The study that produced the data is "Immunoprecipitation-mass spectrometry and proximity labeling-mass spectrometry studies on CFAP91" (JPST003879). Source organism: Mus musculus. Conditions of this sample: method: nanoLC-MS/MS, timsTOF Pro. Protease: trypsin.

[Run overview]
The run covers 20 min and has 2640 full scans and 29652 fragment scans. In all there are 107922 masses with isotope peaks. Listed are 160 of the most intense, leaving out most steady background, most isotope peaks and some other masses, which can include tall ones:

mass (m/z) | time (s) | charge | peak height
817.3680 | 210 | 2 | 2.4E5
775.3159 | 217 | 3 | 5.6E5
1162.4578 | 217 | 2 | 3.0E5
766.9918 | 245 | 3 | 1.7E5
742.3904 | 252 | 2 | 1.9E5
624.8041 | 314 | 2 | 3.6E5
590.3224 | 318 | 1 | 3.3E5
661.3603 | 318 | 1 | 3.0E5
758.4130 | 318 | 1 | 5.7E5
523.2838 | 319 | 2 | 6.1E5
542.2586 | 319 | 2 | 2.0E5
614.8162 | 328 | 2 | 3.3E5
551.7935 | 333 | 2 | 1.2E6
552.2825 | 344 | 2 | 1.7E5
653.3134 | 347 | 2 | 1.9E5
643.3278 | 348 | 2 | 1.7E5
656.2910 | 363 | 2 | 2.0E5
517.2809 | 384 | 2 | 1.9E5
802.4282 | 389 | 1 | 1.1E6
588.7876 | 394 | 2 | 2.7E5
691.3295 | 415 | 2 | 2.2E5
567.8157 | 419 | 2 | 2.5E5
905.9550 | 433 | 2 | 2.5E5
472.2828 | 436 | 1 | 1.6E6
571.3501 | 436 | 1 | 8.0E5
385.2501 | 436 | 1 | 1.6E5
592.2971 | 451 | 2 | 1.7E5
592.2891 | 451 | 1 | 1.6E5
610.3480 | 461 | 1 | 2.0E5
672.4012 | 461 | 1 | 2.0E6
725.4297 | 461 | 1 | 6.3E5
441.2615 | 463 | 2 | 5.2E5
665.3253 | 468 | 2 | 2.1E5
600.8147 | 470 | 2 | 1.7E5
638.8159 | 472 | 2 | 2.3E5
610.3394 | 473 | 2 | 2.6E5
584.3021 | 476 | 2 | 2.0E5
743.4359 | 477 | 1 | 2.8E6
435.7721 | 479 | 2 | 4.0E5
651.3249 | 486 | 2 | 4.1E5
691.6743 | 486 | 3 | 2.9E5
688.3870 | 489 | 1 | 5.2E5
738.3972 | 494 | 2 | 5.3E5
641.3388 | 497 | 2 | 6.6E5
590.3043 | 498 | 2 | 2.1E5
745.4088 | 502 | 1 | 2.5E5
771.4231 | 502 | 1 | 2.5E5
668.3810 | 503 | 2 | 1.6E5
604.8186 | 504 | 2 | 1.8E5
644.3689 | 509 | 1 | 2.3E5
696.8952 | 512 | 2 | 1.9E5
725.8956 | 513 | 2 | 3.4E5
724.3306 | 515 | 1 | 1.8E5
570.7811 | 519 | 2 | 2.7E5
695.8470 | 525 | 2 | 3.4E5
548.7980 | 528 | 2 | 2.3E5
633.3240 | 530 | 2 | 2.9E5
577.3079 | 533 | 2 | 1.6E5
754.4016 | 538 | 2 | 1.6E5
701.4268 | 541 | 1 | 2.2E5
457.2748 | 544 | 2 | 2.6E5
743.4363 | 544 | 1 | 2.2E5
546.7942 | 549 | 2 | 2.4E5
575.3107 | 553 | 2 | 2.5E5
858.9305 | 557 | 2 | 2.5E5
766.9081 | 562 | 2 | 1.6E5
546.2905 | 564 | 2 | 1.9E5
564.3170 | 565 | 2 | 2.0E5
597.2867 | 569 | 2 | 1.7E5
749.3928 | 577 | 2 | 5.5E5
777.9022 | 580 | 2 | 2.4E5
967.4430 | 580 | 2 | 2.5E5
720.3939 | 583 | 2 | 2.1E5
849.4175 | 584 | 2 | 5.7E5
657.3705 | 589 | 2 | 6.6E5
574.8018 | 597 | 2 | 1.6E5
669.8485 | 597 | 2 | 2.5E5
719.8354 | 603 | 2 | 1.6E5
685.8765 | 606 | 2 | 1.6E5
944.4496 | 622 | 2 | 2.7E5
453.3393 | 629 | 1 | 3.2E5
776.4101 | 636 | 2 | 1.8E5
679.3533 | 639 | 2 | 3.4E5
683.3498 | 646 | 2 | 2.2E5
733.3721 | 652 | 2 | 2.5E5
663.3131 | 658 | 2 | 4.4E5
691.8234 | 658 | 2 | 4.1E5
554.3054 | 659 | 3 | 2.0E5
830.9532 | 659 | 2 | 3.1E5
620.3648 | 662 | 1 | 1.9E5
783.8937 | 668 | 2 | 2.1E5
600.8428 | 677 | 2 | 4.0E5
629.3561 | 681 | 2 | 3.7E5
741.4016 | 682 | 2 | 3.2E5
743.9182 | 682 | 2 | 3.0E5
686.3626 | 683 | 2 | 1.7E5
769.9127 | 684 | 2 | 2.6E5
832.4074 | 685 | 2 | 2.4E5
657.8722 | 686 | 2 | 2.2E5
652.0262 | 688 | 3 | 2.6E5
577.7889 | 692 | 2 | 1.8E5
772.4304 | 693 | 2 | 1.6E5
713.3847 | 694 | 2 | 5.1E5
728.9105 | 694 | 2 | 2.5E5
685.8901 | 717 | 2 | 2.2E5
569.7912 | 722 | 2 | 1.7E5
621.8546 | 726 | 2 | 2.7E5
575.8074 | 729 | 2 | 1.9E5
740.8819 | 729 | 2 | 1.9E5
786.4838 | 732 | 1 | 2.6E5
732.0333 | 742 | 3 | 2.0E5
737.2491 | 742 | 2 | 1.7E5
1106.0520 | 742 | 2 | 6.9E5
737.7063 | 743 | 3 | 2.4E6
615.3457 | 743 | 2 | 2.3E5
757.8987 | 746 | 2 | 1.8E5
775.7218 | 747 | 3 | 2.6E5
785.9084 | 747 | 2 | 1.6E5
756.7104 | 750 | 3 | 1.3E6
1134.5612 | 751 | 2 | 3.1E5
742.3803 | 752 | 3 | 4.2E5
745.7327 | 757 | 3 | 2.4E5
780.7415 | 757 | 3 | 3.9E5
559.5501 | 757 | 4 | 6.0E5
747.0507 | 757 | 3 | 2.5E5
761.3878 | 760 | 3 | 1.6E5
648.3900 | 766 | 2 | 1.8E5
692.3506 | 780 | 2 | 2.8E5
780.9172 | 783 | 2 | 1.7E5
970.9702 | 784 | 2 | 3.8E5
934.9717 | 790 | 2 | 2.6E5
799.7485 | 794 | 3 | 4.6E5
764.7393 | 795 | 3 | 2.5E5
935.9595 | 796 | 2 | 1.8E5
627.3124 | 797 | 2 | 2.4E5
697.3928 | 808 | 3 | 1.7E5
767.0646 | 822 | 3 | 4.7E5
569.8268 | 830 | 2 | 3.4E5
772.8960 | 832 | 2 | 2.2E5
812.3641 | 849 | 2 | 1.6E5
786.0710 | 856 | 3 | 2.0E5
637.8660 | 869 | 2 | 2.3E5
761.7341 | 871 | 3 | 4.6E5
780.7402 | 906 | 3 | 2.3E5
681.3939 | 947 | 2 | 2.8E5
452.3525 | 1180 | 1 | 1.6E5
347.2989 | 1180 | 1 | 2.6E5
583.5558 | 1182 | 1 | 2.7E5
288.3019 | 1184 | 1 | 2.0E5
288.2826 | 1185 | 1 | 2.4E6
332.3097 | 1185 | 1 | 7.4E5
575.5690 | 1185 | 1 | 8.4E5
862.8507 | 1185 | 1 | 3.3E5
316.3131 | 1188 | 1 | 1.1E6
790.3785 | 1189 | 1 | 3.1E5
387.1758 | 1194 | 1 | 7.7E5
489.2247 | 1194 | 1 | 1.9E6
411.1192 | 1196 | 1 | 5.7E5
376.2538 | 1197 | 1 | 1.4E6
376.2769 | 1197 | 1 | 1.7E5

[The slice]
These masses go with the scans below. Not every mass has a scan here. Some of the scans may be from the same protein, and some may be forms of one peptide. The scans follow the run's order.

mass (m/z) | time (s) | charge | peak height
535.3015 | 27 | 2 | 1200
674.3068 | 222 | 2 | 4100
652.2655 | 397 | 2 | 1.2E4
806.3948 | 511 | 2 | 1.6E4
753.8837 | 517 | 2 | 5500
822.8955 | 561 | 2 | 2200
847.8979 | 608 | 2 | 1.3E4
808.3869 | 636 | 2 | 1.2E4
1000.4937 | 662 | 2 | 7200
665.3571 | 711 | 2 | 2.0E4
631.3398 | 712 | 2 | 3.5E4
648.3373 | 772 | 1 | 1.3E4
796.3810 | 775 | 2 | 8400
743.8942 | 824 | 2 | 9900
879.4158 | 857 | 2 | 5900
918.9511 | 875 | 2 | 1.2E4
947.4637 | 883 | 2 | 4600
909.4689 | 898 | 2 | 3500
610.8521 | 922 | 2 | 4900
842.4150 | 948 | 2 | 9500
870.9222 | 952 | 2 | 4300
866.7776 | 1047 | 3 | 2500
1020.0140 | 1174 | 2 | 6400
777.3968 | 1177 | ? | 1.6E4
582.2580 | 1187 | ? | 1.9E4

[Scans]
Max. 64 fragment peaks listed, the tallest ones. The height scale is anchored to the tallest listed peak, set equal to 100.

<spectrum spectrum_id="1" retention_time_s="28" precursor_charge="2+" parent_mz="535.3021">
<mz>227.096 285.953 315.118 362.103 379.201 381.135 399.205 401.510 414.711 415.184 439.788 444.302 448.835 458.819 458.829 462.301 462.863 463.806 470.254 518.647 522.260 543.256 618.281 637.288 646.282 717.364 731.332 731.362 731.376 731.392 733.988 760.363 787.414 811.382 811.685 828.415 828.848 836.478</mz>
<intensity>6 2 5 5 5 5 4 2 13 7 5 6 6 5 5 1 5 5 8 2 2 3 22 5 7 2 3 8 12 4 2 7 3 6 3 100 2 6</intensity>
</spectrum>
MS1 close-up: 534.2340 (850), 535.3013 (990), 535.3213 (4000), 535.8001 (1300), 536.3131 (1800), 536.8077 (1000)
Putative peptide: LKPLGE(+57.02)AER - 0.20 / LKPLGEAE(+57.02)R - 0.20
From: Neurolysin, mitochondrial (Nln, Q91YP2), if the peptide is right
Interpreted peaks under the best match:
- 828.42: y7
- 618.28: y5
- 414.71: y7 2+
- 731.36: y6
- 470.25: y8-NH3 2+
- 811.38: y7-NH3
- 543.26: y4-H2O

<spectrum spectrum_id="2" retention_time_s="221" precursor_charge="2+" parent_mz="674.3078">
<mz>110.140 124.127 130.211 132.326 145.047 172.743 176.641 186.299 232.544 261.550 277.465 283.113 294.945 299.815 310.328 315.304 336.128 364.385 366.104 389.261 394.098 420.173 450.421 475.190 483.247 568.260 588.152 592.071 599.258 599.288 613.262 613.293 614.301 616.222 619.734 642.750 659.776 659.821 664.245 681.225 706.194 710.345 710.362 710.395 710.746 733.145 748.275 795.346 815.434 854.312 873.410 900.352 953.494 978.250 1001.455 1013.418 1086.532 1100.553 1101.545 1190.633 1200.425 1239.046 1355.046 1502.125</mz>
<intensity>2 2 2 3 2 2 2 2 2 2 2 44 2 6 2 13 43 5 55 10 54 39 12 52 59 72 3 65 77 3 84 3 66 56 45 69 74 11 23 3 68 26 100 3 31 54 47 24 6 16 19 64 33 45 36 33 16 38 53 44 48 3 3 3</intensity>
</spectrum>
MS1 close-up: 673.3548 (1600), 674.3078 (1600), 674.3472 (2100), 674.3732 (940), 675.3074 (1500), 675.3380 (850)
Putative peptide: C(+57.02)SVQYPATEHR - 0.90
From: Centrosomal protein of 55 kDa (Cep55, Q8BT07)
Interpreted peaks:
- 710.36: y6
- 475.19: b4
- 1100.55: y9
- 873.41: y7

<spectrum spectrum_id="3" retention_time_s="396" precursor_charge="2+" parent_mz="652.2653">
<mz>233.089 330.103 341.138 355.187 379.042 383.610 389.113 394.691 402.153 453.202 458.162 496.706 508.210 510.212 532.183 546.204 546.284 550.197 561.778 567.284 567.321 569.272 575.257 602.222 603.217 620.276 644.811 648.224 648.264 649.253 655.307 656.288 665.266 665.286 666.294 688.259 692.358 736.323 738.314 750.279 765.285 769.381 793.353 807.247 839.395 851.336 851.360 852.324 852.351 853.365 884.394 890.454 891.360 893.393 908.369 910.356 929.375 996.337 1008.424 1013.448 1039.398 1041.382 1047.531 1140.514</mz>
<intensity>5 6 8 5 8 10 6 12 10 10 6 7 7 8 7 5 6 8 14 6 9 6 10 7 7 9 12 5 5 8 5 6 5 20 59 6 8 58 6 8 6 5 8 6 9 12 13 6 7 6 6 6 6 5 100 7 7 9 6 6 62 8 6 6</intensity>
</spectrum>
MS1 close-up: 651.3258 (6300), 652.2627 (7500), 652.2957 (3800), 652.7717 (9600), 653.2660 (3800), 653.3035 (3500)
Putative peptide: YTMGDAPDYDR - 0.99
From: Glutathione S-transferase Mu 2 (Gstm2, P15626) (or a close relative)
Interpreted peaks:
- 908.37: y8
- 1039.40: y9
- 736.32: y6
- 665.29: y5
- 851.36: y7
- 851.34: b8
- 453.20: y3
- 550.20: b5-H2O
- 891.36: y8-NH3
- 648.26: y5-NH3

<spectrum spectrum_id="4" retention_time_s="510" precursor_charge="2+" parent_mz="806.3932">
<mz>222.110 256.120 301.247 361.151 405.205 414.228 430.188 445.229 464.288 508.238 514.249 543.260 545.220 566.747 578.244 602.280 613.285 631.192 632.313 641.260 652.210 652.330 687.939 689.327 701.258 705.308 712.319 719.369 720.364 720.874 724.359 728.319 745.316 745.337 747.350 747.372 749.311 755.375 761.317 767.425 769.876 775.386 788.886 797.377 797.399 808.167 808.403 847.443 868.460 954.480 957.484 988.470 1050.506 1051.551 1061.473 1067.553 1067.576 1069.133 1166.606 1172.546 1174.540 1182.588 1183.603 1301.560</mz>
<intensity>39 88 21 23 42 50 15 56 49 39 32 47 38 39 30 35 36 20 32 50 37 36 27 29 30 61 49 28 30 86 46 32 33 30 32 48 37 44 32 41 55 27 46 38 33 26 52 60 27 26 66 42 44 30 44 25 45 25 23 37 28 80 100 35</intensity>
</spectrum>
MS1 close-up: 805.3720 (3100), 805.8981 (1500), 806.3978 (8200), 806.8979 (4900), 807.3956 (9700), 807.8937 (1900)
Putative peptide: (+57.02)-DKEDLSTTNSGLFK - 0.50 / D(+57.02)KEDLSTTNSGLFK - 0.25 / DKE(+57.02)DLSTTNSGLFK - 0.05
From: Calcium-binding and spermatid-specific protein 1 (Cabs1, Q8C633)
Interpreted peaks under the best match:
- 1182.59: y11
- 464.29: y4
- 1067.58: y10
- 1061.47: b9
- 545.22: b4
- 1301.56: b12-NH3
- 797.40: precursor-H2O 2+
- 728.32: b6-NH3
- 720.36: y13 2+
- 745.34: b6
- 954.48: y9
- 430.19: b3

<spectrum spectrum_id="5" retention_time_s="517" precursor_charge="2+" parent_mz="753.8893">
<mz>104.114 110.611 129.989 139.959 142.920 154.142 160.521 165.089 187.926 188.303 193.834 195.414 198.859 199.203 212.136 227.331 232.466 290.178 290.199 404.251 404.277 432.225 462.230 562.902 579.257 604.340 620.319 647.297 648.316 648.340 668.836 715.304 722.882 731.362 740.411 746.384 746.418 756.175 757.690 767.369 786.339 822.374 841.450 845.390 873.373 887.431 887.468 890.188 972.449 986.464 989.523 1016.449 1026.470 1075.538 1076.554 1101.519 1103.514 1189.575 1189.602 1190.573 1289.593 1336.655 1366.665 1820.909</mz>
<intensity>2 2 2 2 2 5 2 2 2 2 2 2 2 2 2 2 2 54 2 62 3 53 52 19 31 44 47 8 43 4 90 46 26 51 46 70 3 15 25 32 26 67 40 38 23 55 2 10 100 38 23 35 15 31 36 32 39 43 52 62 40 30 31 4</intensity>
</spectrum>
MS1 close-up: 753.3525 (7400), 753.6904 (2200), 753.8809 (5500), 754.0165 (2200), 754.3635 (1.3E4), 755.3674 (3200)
Putative peptide: (+57.02)-LFGGSFTHQASVAK - 0.90
From: Tripeptidyl-peptidase 1 (Tpp1, O89023)
Interpreted peaks:
- 668.84: y13 2+
- 404.25: y4
- 1190.57: b11
- 432.23: b4
- 1189.60: y12
- 740.41: y7
- 648.32: b6-H2O
- 841.45: y8
- 1103.51: b10
- 767.37: b7
- 1075.54: y10
- 1336.66: y13

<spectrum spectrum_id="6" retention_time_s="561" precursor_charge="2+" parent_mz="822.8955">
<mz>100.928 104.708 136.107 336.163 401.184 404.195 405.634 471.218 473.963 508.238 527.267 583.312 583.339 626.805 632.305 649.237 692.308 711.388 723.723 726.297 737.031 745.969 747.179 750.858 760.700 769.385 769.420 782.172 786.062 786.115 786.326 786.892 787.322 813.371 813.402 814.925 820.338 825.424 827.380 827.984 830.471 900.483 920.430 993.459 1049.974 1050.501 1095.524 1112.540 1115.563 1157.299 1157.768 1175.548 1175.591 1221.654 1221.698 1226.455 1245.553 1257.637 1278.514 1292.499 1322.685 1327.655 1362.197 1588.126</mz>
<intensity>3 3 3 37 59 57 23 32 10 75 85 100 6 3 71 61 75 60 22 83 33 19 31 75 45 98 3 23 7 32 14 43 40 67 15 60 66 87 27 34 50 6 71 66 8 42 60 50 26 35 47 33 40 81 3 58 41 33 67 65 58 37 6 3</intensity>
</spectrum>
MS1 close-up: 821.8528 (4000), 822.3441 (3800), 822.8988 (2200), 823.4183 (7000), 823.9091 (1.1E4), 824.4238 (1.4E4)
Putative peptide: (+57.02)-SPSAALNDSLVEC(+57.02)PK - 0.40
From: Centrosomal protein of 55 kDa (Cep55, Q8BT07), if the peptide is right
Interpreted peaks:
- 632.31: y5
- 813.37: b8
- 1095.52: b11-NH3
- 404.20: y3
- 471.22: b5

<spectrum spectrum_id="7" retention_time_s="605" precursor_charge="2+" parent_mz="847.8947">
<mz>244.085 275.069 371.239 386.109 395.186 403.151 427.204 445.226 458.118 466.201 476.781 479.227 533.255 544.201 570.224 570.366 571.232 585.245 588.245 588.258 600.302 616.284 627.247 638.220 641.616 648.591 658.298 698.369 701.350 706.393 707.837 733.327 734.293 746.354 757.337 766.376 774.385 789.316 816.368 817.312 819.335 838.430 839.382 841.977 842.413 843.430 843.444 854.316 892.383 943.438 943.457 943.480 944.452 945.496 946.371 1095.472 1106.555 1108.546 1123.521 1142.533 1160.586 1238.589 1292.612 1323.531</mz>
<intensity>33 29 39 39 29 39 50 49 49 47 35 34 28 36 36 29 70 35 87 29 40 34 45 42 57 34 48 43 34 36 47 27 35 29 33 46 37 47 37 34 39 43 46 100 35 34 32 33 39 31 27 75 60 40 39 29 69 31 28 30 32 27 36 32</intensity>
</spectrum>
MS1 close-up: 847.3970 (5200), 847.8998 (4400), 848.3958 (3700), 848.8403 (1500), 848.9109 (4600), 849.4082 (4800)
Putative peptide: unidentified

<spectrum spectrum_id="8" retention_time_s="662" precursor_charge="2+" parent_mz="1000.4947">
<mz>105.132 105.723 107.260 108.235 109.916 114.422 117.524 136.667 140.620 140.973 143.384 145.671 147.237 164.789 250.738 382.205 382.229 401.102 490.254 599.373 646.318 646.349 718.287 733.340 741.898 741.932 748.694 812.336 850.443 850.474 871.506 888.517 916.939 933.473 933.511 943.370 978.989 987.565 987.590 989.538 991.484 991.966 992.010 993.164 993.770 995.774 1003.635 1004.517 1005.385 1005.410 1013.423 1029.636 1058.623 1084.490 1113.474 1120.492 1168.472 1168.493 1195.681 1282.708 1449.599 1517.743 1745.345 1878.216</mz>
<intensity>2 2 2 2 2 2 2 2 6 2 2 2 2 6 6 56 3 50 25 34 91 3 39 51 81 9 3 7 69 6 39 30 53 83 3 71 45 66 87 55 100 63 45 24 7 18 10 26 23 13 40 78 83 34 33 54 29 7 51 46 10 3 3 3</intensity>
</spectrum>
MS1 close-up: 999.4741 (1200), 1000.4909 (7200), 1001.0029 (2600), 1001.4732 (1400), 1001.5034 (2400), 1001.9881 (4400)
Putative peptide: ETASEAESHAVLLTAVESR - 0.90
From: Calcium-binding and spermatid-specific protein 1 (Cabs1, Q8C633)
Interpreted peaks:
- 991.48: precursor-H2O 2+
- 987.59: y9
- 1058.62: y10
- 741.90: y14 2+
- 1195.68: y11
- 1282.71: y12
- 1013.42: b10
- 718.29: b7
- 888.52: y8
- 490.25: y4

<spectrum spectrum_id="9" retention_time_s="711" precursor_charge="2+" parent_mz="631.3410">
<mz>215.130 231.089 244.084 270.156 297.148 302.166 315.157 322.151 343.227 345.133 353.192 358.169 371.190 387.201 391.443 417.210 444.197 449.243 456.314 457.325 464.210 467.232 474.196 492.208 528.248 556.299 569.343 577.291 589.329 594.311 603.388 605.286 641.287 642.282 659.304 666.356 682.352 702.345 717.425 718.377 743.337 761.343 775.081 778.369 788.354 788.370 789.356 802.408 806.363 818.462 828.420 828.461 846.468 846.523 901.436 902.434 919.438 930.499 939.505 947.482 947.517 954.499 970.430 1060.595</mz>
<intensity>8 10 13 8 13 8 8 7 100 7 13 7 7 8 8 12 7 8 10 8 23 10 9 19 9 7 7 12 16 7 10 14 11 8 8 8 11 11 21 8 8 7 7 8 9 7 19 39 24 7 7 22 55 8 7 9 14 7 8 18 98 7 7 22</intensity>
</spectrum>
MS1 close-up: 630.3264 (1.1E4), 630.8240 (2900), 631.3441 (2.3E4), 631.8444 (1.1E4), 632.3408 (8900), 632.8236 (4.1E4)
Putative peptide: (+57.02)-GSITENFIPVK - 0.70
From: Calcium-binding and spermatid-specific protein 1 (Cabs1, Q8C633), if the peptide is right
Interpreted peaks:
- 343.23: y3
- 947.52: y8
- 846.47: y7
- 806.36: b7
- 828.46: y7-H2O
- 1060.60: y9
- 717.43: y6
- 492.21: int(TENF)
- 919.44: b8
- 641.29: b6-H2O
- 456.31: y4
- 603.39: y5
- 788.35: b7-H2O
- 659.30: b6
- 778.37: a7
- 930.50: y8-NH3
- 901.44: b8-H2O

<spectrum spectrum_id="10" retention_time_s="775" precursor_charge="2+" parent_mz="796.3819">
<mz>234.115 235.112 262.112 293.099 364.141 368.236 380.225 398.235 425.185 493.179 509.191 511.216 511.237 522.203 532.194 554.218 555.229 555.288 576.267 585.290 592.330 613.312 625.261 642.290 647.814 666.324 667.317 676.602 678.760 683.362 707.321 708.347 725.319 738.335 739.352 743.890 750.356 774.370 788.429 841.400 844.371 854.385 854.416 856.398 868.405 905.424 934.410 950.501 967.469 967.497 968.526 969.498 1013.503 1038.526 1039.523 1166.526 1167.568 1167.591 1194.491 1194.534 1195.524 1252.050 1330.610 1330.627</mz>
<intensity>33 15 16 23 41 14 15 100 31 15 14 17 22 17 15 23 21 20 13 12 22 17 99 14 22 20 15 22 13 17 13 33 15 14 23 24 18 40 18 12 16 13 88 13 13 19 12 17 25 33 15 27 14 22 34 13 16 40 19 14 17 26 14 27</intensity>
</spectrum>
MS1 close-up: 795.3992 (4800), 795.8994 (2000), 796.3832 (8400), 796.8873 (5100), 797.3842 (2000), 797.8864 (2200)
Putative peptide: (+57.02)-GFYEALFDGHPPGK - 0.90
From: Isoform 3 of Elongation factor 1-delta (Eef1d, P57776-3) (or a close relative)
Interpreted peaks:
- 398.24: y4
- 625.26: b5
- 854.42: y8
- 967.50: y9
- 425.19: b3
- 1330.63: y12
- 739.35: y13 2+
- 554.22: b4
- 1038.53: y10
- 592.33: y6
- 511.22: int(FYEA)
- 262.11: b2
- 1167.57: y11
- 380.23: y4-H2O
- 738.34: b6
- 1194.53: b10

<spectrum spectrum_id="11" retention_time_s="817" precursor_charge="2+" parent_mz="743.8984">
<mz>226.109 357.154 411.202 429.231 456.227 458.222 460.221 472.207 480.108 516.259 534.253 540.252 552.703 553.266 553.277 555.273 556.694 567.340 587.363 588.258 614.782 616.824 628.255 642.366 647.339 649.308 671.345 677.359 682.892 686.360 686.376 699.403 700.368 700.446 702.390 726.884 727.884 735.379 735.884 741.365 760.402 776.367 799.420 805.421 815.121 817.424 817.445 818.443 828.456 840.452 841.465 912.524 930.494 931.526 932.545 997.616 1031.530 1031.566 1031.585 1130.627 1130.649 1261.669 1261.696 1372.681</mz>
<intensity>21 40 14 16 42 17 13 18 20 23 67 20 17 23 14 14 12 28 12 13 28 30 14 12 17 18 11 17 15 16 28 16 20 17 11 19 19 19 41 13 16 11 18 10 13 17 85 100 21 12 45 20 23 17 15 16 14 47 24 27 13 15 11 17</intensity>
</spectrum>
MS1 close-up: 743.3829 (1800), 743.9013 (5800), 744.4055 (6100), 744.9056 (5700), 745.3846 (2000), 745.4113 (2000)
Putative peptide: PQMVTLGLLSDQGK - 0.75
From: Steroid 17-alpha-hydroxylase/17,20 lyase (Cyp17a1, P27786), if the peptide is right
Interpreted peaks:
- 817.45: y8
- 534.25: y5
- 1031.57: y10
- 456.23: b4
- 357.15: b3
- 686.38: y13-H2O 2+
- 540.25: b5-NH3
- 912.52: y9-H2O
- 735.38: precursor-NH3 2+
- 799.42: y8-H2O
- 647.34: y6
- 429.23: int(LLSD)
- 1261.67: y12
- 1130.65: y11
- 460.22: int(QMVT)
- 840.45: b8

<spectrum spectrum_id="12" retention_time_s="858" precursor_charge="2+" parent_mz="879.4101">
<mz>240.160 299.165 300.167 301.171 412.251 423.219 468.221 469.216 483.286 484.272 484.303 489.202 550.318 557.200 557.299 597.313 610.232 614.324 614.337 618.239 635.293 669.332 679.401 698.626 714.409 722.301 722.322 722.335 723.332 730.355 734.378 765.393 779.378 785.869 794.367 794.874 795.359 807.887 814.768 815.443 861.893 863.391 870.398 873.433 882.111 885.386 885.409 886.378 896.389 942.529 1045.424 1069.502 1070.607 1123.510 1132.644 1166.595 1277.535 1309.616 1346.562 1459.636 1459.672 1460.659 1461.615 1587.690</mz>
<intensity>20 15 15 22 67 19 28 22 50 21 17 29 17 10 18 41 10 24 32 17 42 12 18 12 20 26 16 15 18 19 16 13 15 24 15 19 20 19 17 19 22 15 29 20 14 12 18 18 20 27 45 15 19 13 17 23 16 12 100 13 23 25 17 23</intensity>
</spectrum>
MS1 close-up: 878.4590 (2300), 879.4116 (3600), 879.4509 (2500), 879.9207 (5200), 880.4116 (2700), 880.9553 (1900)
Putative peptide: (+57.02)-IQLAMVC(+57.02)YSPDFEK - 0.90
From: Glutathione S-transferase Mu 2 (Gstm2, P15626)
Interpreted peaks:
- 1346.56: y11
- 412.25: b3
- 483.29: b4
- 1045.42: y8
- 635.29: y5
- 597.31: b5-NH3
- 614.34: b5
- 870.40: precursor-H2O 2+
- 1459.67: y12
- 1587.69: y13
- 873.43: b7
- 794.87: y13 2+ iso1
- 423.22: y3
- 885.41: y7
- 794.37: y13 2+
- 299.17: b2
- 722.34: y6
- 1123.51: b9

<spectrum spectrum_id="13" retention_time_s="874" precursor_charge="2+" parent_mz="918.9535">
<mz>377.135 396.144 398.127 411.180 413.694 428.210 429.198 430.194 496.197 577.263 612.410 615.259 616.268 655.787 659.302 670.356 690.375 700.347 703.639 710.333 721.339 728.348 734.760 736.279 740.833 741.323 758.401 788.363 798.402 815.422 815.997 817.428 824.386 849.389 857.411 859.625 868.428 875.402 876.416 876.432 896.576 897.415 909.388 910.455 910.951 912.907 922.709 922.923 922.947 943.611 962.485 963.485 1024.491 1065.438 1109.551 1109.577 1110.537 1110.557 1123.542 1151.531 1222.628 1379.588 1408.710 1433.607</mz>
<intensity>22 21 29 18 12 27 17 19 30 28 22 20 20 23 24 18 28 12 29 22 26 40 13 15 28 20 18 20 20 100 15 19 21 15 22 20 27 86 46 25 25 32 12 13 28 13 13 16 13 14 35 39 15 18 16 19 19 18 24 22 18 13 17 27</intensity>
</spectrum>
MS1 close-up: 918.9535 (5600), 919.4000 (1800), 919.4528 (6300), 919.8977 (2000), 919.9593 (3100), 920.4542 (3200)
Putative peptide: TPTEADIFFGADNTIPK - 0.99
From: Calcium-binding and spermatid-specific protein 1 (Cabs1, Q8C633)
Interpreted peaks:
- 815.42: y8
- 875.40: b8
- 728.35: b7
- 963.49: y9 iso1
- 962.49: y9
- 910.95: precursor-NH3 2+ iso1
- 868.43: y16 2+
- 857.41: b8-H2O
- 710.33: b7-H2O
- 798.40: y8-NH3
- 615.26: b6
- 411.18: b4-H2O
- 758.40: y7
- 1110.56: y10 iso1
- 1222.63: y11
- 429.20: b4
- 1408.71: y13
- 1109.55: y10
- 910.46: precursor-NH3 2+
- 1379.59: b13
- 700.35: a7

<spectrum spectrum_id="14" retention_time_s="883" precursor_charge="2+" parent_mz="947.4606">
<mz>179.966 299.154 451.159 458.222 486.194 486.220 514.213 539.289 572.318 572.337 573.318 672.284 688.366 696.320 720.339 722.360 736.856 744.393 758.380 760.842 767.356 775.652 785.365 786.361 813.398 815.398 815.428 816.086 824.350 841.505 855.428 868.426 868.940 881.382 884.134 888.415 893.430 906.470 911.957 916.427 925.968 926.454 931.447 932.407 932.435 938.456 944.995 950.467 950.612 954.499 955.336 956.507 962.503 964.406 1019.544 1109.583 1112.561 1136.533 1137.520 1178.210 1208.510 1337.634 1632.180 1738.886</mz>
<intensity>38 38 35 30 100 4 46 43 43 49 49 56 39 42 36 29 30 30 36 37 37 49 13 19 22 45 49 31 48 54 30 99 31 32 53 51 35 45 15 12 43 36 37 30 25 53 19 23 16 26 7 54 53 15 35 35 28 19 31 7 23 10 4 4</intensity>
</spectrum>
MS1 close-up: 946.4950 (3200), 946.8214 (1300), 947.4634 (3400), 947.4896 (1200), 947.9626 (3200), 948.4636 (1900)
Relative to scan 13, the neutral mass is about 57.01 Da heavier. The peaks in common include that scan's y8, y9 and y16 2+. Shifted by that mass: scan 13's b4 to 486.22, b6 to 672.28, b7 to 785.37, b8 to 932.44.
Putative peptide: (+57.02)-TPTEADIFFGADNTIPK - 0.85
From: Calcium-binding and spermatid-specific protein 1 (Cabs1, Q8C633)
Interpreted peaks:
- 868.43: y16 2+
- 672.28: b6
- 962.50: y9
- 938.46: precursor-H2O 2+
- 572.34: y5
- 815.43: y8
- 514.21: int(PTEAD)
- 767.36: b7-H2O
- 1109.58: y10
- 458.22: a4
- 932.44: b8
- 1136.53: b10
- 785.37: b7
- 486.22: b4

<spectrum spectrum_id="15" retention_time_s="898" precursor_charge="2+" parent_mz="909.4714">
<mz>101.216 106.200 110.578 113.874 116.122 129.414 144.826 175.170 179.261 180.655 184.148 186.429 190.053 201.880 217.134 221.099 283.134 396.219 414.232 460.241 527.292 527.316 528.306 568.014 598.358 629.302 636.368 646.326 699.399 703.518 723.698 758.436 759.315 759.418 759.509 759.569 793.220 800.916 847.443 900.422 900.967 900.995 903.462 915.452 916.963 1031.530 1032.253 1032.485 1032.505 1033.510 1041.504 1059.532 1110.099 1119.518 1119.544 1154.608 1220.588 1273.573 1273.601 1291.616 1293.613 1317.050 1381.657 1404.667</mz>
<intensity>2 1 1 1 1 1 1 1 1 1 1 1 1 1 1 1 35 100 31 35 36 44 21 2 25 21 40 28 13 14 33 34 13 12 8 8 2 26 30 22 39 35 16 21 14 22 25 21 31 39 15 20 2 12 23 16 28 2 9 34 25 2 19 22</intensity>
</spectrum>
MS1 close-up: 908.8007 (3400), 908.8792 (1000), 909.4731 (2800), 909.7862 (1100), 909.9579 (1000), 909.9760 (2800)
Putative peptide: (+57.02)-AATIIATSEGSLWGLDR - 0.75
From: cAMP-dependent protein kinase type II-alpha regulatory subunit (Prkar2a, P12367), if the peptide is right
Interpreted peaks:
- 396.22: b4-H2O
- 527.32: b5
- 900.97: precursor-NH3 2+
- 1033.51: y9 iso1
- 283.13: b3-H2O
- 460.24: y4
- 1291.62: y12
- 414.23: b4
- 1032.51: y9
- 646.33: y5
- 1220.59: y11
- 800.92: y15-H2O 2+
- 598.36: b6
- 1119.54: y10
- 1031.53: a11
- 629.30: y5-NH3
- 1059.53: b11
- 903.46: y8
- 1154.61: b12-H2O
- 1041.50: b11-H2O
- 699.40: b7
- 759.42: y6
- 1273.60: y12-H2O

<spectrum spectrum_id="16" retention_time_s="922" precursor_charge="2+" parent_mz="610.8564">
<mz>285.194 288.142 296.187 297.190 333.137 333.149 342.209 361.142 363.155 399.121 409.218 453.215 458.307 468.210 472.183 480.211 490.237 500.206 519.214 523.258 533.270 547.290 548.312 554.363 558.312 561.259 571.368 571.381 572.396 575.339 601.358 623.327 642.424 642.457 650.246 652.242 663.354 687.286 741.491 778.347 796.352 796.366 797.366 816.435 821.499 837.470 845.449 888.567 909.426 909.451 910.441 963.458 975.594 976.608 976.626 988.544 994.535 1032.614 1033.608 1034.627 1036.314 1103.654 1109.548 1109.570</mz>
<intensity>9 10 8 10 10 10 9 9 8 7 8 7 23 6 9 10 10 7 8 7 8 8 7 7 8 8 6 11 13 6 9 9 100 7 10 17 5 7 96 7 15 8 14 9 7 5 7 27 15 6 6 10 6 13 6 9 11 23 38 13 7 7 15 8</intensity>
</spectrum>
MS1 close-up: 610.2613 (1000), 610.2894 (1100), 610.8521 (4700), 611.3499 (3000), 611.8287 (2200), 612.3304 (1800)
Putative peptide: TSGSFVALVLAR - 0.99
From: Cytoplasmic dynein 2 intermediate chain 1 (Dync2i1, Q8C761)
Interpreted peaks:
- 642.42: y6
- 741.49: y7
- 888.57: y8
- 458.31: y4
- 1032.61: y10
- 571.38: y5
- 480.21: b5
- 333.14: b4
- 342.21: y3-NH3
- 561.26: b6-H2O
- 554.36: y5-NH3
- 975.59: y9

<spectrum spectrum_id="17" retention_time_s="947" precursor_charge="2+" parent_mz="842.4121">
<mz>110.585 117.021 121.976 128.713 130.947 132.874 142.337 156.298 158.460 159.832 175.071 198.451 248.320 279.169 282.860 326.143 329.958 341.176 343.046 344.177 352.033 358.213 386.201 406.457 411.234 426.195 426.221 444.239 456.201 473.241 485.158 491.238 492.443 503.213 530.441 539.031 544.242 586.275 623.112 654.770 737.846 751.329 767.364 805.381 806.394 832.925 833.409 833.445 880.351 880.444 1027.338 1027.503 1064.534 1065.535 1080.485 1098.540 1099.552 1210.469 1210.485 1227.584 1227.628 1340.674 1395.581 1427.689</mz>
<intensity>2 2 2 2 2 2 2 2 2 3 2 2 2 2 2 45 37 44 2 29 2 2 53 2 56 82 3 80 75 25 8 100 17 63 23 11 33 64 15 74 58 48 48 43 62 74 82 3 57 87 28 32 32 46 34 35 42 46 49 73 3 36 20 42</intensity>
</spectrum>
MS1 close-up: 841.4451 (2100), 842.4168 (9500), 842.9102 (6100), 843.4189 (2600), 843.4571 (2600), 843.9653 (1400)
Putative peptide: AANSLEAFIFETQDK - 0.99
From: Hypoxia up-regulated protein 1 (Hyou1, Q9JKR6)
Interpreted peaks:
- 491.24: y4
- 880.44: y7
- 833.41: precursor-H2O 2+
- 1227.58: y10
- 586.28: b6
- 386.20: int(ANSL)
- 767.36: y6
- 326.14: b4-H2O
- 1099.55: y9 iso1
- 1427.69: y12
- 1340.67: y11
- 1098.54: y9
- 1027.50: y8
- 1064.53: b10
- 473.24: y4-H2O

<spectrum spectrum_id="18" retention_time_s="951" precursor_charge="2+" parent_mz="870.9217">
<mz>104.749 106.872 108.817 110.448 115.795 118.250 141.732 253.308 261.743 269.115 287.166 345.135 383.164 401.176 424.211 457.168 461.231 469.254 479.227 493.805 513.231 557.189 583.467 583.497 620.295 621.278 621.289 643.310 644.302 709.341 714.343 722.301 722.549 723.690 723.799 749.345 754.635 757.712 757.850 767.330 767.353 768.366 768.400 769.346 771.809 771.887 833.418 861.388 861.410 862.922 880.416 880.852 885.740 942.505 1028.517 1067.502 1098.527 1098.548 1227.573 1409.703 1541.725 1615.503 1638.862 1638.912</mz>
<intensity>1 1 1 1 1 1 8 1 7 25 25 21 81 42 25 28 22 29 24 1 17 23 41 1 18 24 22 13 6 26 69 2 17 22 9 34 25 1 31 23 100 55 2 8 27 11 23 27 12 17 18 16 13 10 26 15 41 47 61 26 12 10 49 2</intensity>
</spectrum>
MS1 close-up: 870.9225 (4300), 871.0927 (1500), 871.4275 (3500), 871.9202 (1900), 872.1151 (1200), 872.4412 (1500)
Relative to scan 17, this peptide measures about 57.02 Da heavier. Recurring here: that scan's y6, y9 and y10. Moved by the same mass: that scan's b6 to 643.31.
Putative peptide: (+57.02)-AANSLEAFIFETQDK - 0.75
From: Hypoxia up-regulated protein 1 (Hyou1, Q9JKR6), if the peptide is right
Interpreted peaks:
- 767.35: y6
- 383.16: b4-H2O
- 714.34: b7
- 1227.57: y10
- 1098.55: y9
- 401.18: b4
- 749.35: y6-H2O
- 1409.70: y12-H2O
- 833.42: a8
- 620.30: y5
- 643.31: b6
- 1541.73: y13
- 861.41: b8

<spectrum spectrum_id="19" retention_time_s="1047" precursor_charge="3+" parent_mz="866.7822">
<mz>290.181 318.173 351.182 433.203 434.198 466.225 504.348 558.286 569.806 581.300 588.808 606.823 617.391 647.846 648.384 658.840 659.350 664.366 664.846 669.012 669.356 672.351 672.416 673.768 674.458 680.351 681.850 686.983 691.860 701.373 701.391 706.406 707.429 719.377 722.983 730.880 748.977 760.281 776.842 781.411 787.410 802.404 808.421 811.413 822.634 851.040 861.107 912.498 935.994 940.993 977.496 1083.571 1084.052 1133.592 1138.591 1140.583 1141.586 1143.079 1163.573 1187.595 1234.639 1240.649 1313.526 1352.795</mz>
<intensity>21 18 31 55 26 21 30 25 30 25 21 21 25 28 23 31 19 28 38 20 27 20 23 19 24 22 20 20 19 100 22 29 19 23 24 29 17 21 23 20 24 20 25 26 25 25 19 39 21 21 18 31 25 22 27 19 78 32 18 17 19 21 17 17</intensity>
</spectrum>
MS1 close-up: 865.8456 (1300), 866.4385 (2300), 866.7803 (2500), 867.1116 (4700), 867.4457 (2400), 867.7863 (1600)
Putative peptide: (+57.02)-FLDPTGSHLITPTPSYLPFGAGPR - 0.35
From: Steroid 17-alpha-hydroxylase/17,20 lyase (Cyp17a1, P27786), if the peptide is right
Interpreted peaks:
- 701.37: y7
- 433.20: b3
- 912.50: y17 2+
- 1083.57: y21 2+
- 569.81: b10 2+
- 730.88: y14 2+
- 1138.59: b10
- 811.41: b15 2+
- 581.30: y11 2+
- 787.41: y15 2+
- 719.38: b13 2+
- 680.35: y13 2+
- 290.18: a2
- 802.40: b15-H2O 2+
- 861.11: precursor-NH3 3+

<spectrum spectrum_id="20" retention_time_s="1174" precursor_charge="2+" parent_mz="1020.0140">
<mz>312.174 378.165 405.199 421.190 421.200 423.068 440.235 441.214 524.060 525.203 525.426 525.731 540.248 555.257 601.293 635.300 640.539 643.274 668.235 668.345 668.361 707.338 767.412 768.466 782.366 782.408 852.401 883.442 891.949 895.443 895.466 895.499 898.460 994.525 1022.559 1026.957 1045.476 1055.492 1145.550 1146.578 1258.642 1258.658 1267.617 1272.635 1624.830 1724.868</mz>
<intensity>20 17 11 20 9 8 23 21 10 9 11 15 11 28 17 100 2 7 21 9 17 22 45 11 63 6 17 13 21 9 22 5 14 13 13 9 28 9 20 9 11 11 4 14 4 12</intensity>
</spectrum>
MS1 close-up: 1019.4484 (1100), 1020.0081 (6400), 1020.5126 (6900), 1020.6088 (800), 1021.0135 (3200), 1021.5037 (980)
Putative peptide: (+57.02)-VTYVDFLVYDVLDQHR - 0.75
From: Glutathione S-transferase Mu 2 (Gstm2, P15626), if the peptide is right
Interpreted peaks:
- 635.30: b5
- 782.37: b6
- 767.41: y6
- 555.26: y4
- 440.24: y3
- 895.47: b7
- 312.17: y2
- 378.17: int(YVD)
- 1272.64: b10
- 994.53: b8
- 421.20: b3
- 668.35: y5

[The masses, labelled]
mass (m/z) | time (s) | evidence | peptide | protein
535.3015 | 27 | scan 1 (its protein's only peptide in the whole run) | LKPLGE(+57.02)AER (only a guess) | Nln, if the peptide is right (rests on one peptide)
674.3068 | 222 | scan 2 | C(+57.02)SVQYPATEHR | Cep55
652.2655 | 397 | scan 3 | YTMGDAPDYDR | Gstm2 (or a close relative)
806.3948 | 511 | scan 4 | (+57.02)-DKEDLSTTNSGLFK (site uncertain) | Cabs1
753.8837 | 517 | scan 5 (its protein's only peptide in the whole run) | (+57.02)-LFGGSFTHQASVAK | Tpp1 (rests on one peptide)
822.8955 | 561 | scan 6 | (+57.02)-SPSAALNDSLVEC(+57.02)PK (only a guess) | Cep55, if the peptide is right
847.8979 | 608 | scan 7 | unknown | -
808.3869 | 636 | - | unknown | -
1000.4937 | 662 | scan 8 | ETASEAESHAVLLTAVESR | Cabs1
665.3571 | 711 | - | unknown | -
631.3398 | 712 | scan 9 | (+57.02)-GSITENFIPVK (uncertain) | Cabs1, if the peptide is right
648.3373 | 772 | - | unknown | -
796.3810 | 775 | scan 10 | (+57.02)-GFYEALFDGHPPGK | Eef1d (or a close relative)
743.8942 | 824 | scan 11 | PQMVTLGLLSDQGK (uncertain) | Cyp17a1, if the peptide is right
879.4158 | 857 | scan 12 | (+57.02)-IQLAMVC(+57.02)YSPDFEK | Gstm2
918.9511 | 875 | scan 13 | TPTEADIFFGADNTIPK | Cabs1
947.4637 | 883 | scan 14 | (+57.02)-TPTEADIFFGADNTIPK | Cabs1
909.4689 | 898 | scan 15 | (+57.02)-AATIIATSEGSLWGLDR (uncertain) | Prkar2a, if the peptide is right
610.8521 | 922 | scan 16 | TSGSFVALVLAR | Dync2i1
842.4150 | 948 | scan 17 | AANSLEAFIFETQDK | Hyou1
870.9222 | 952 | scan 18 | (+57.02)-AANSLEAFIFETQDK (uncertain) | Hyou1, if the peptide is right
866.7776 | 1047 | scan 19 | (+57.02)-FLDPTGSHLITPTPSYLPFGAGPR (only a guess) | Cyp17a1, if the peptide is right
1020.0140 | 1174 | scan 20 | (+57.02)-VTYVDFLVYDVLDQHR (uncertain) | Gstm2, if the peptide is right
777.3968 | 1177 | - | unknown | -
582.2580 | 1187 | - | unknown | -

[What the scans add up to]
- Scans 3 and 12: 2 peptides of Glutathione S-transferase Mu 2 (Gstm2, P15626). These scans cover residues 33-43 and 109-122 of its 218 residues. 1 of the peptides could also come from a close relative. Scan 20 may belong here too.
- Scans 4, 8, 13 and 14: 3 peptides of Calcium-binding and spermatid-specific protein 1 (Cabs1, Q8C633). These scans cover residues 20-36, 297-315 and 367-380 of its 391 residues. Scan 9 may belong here too.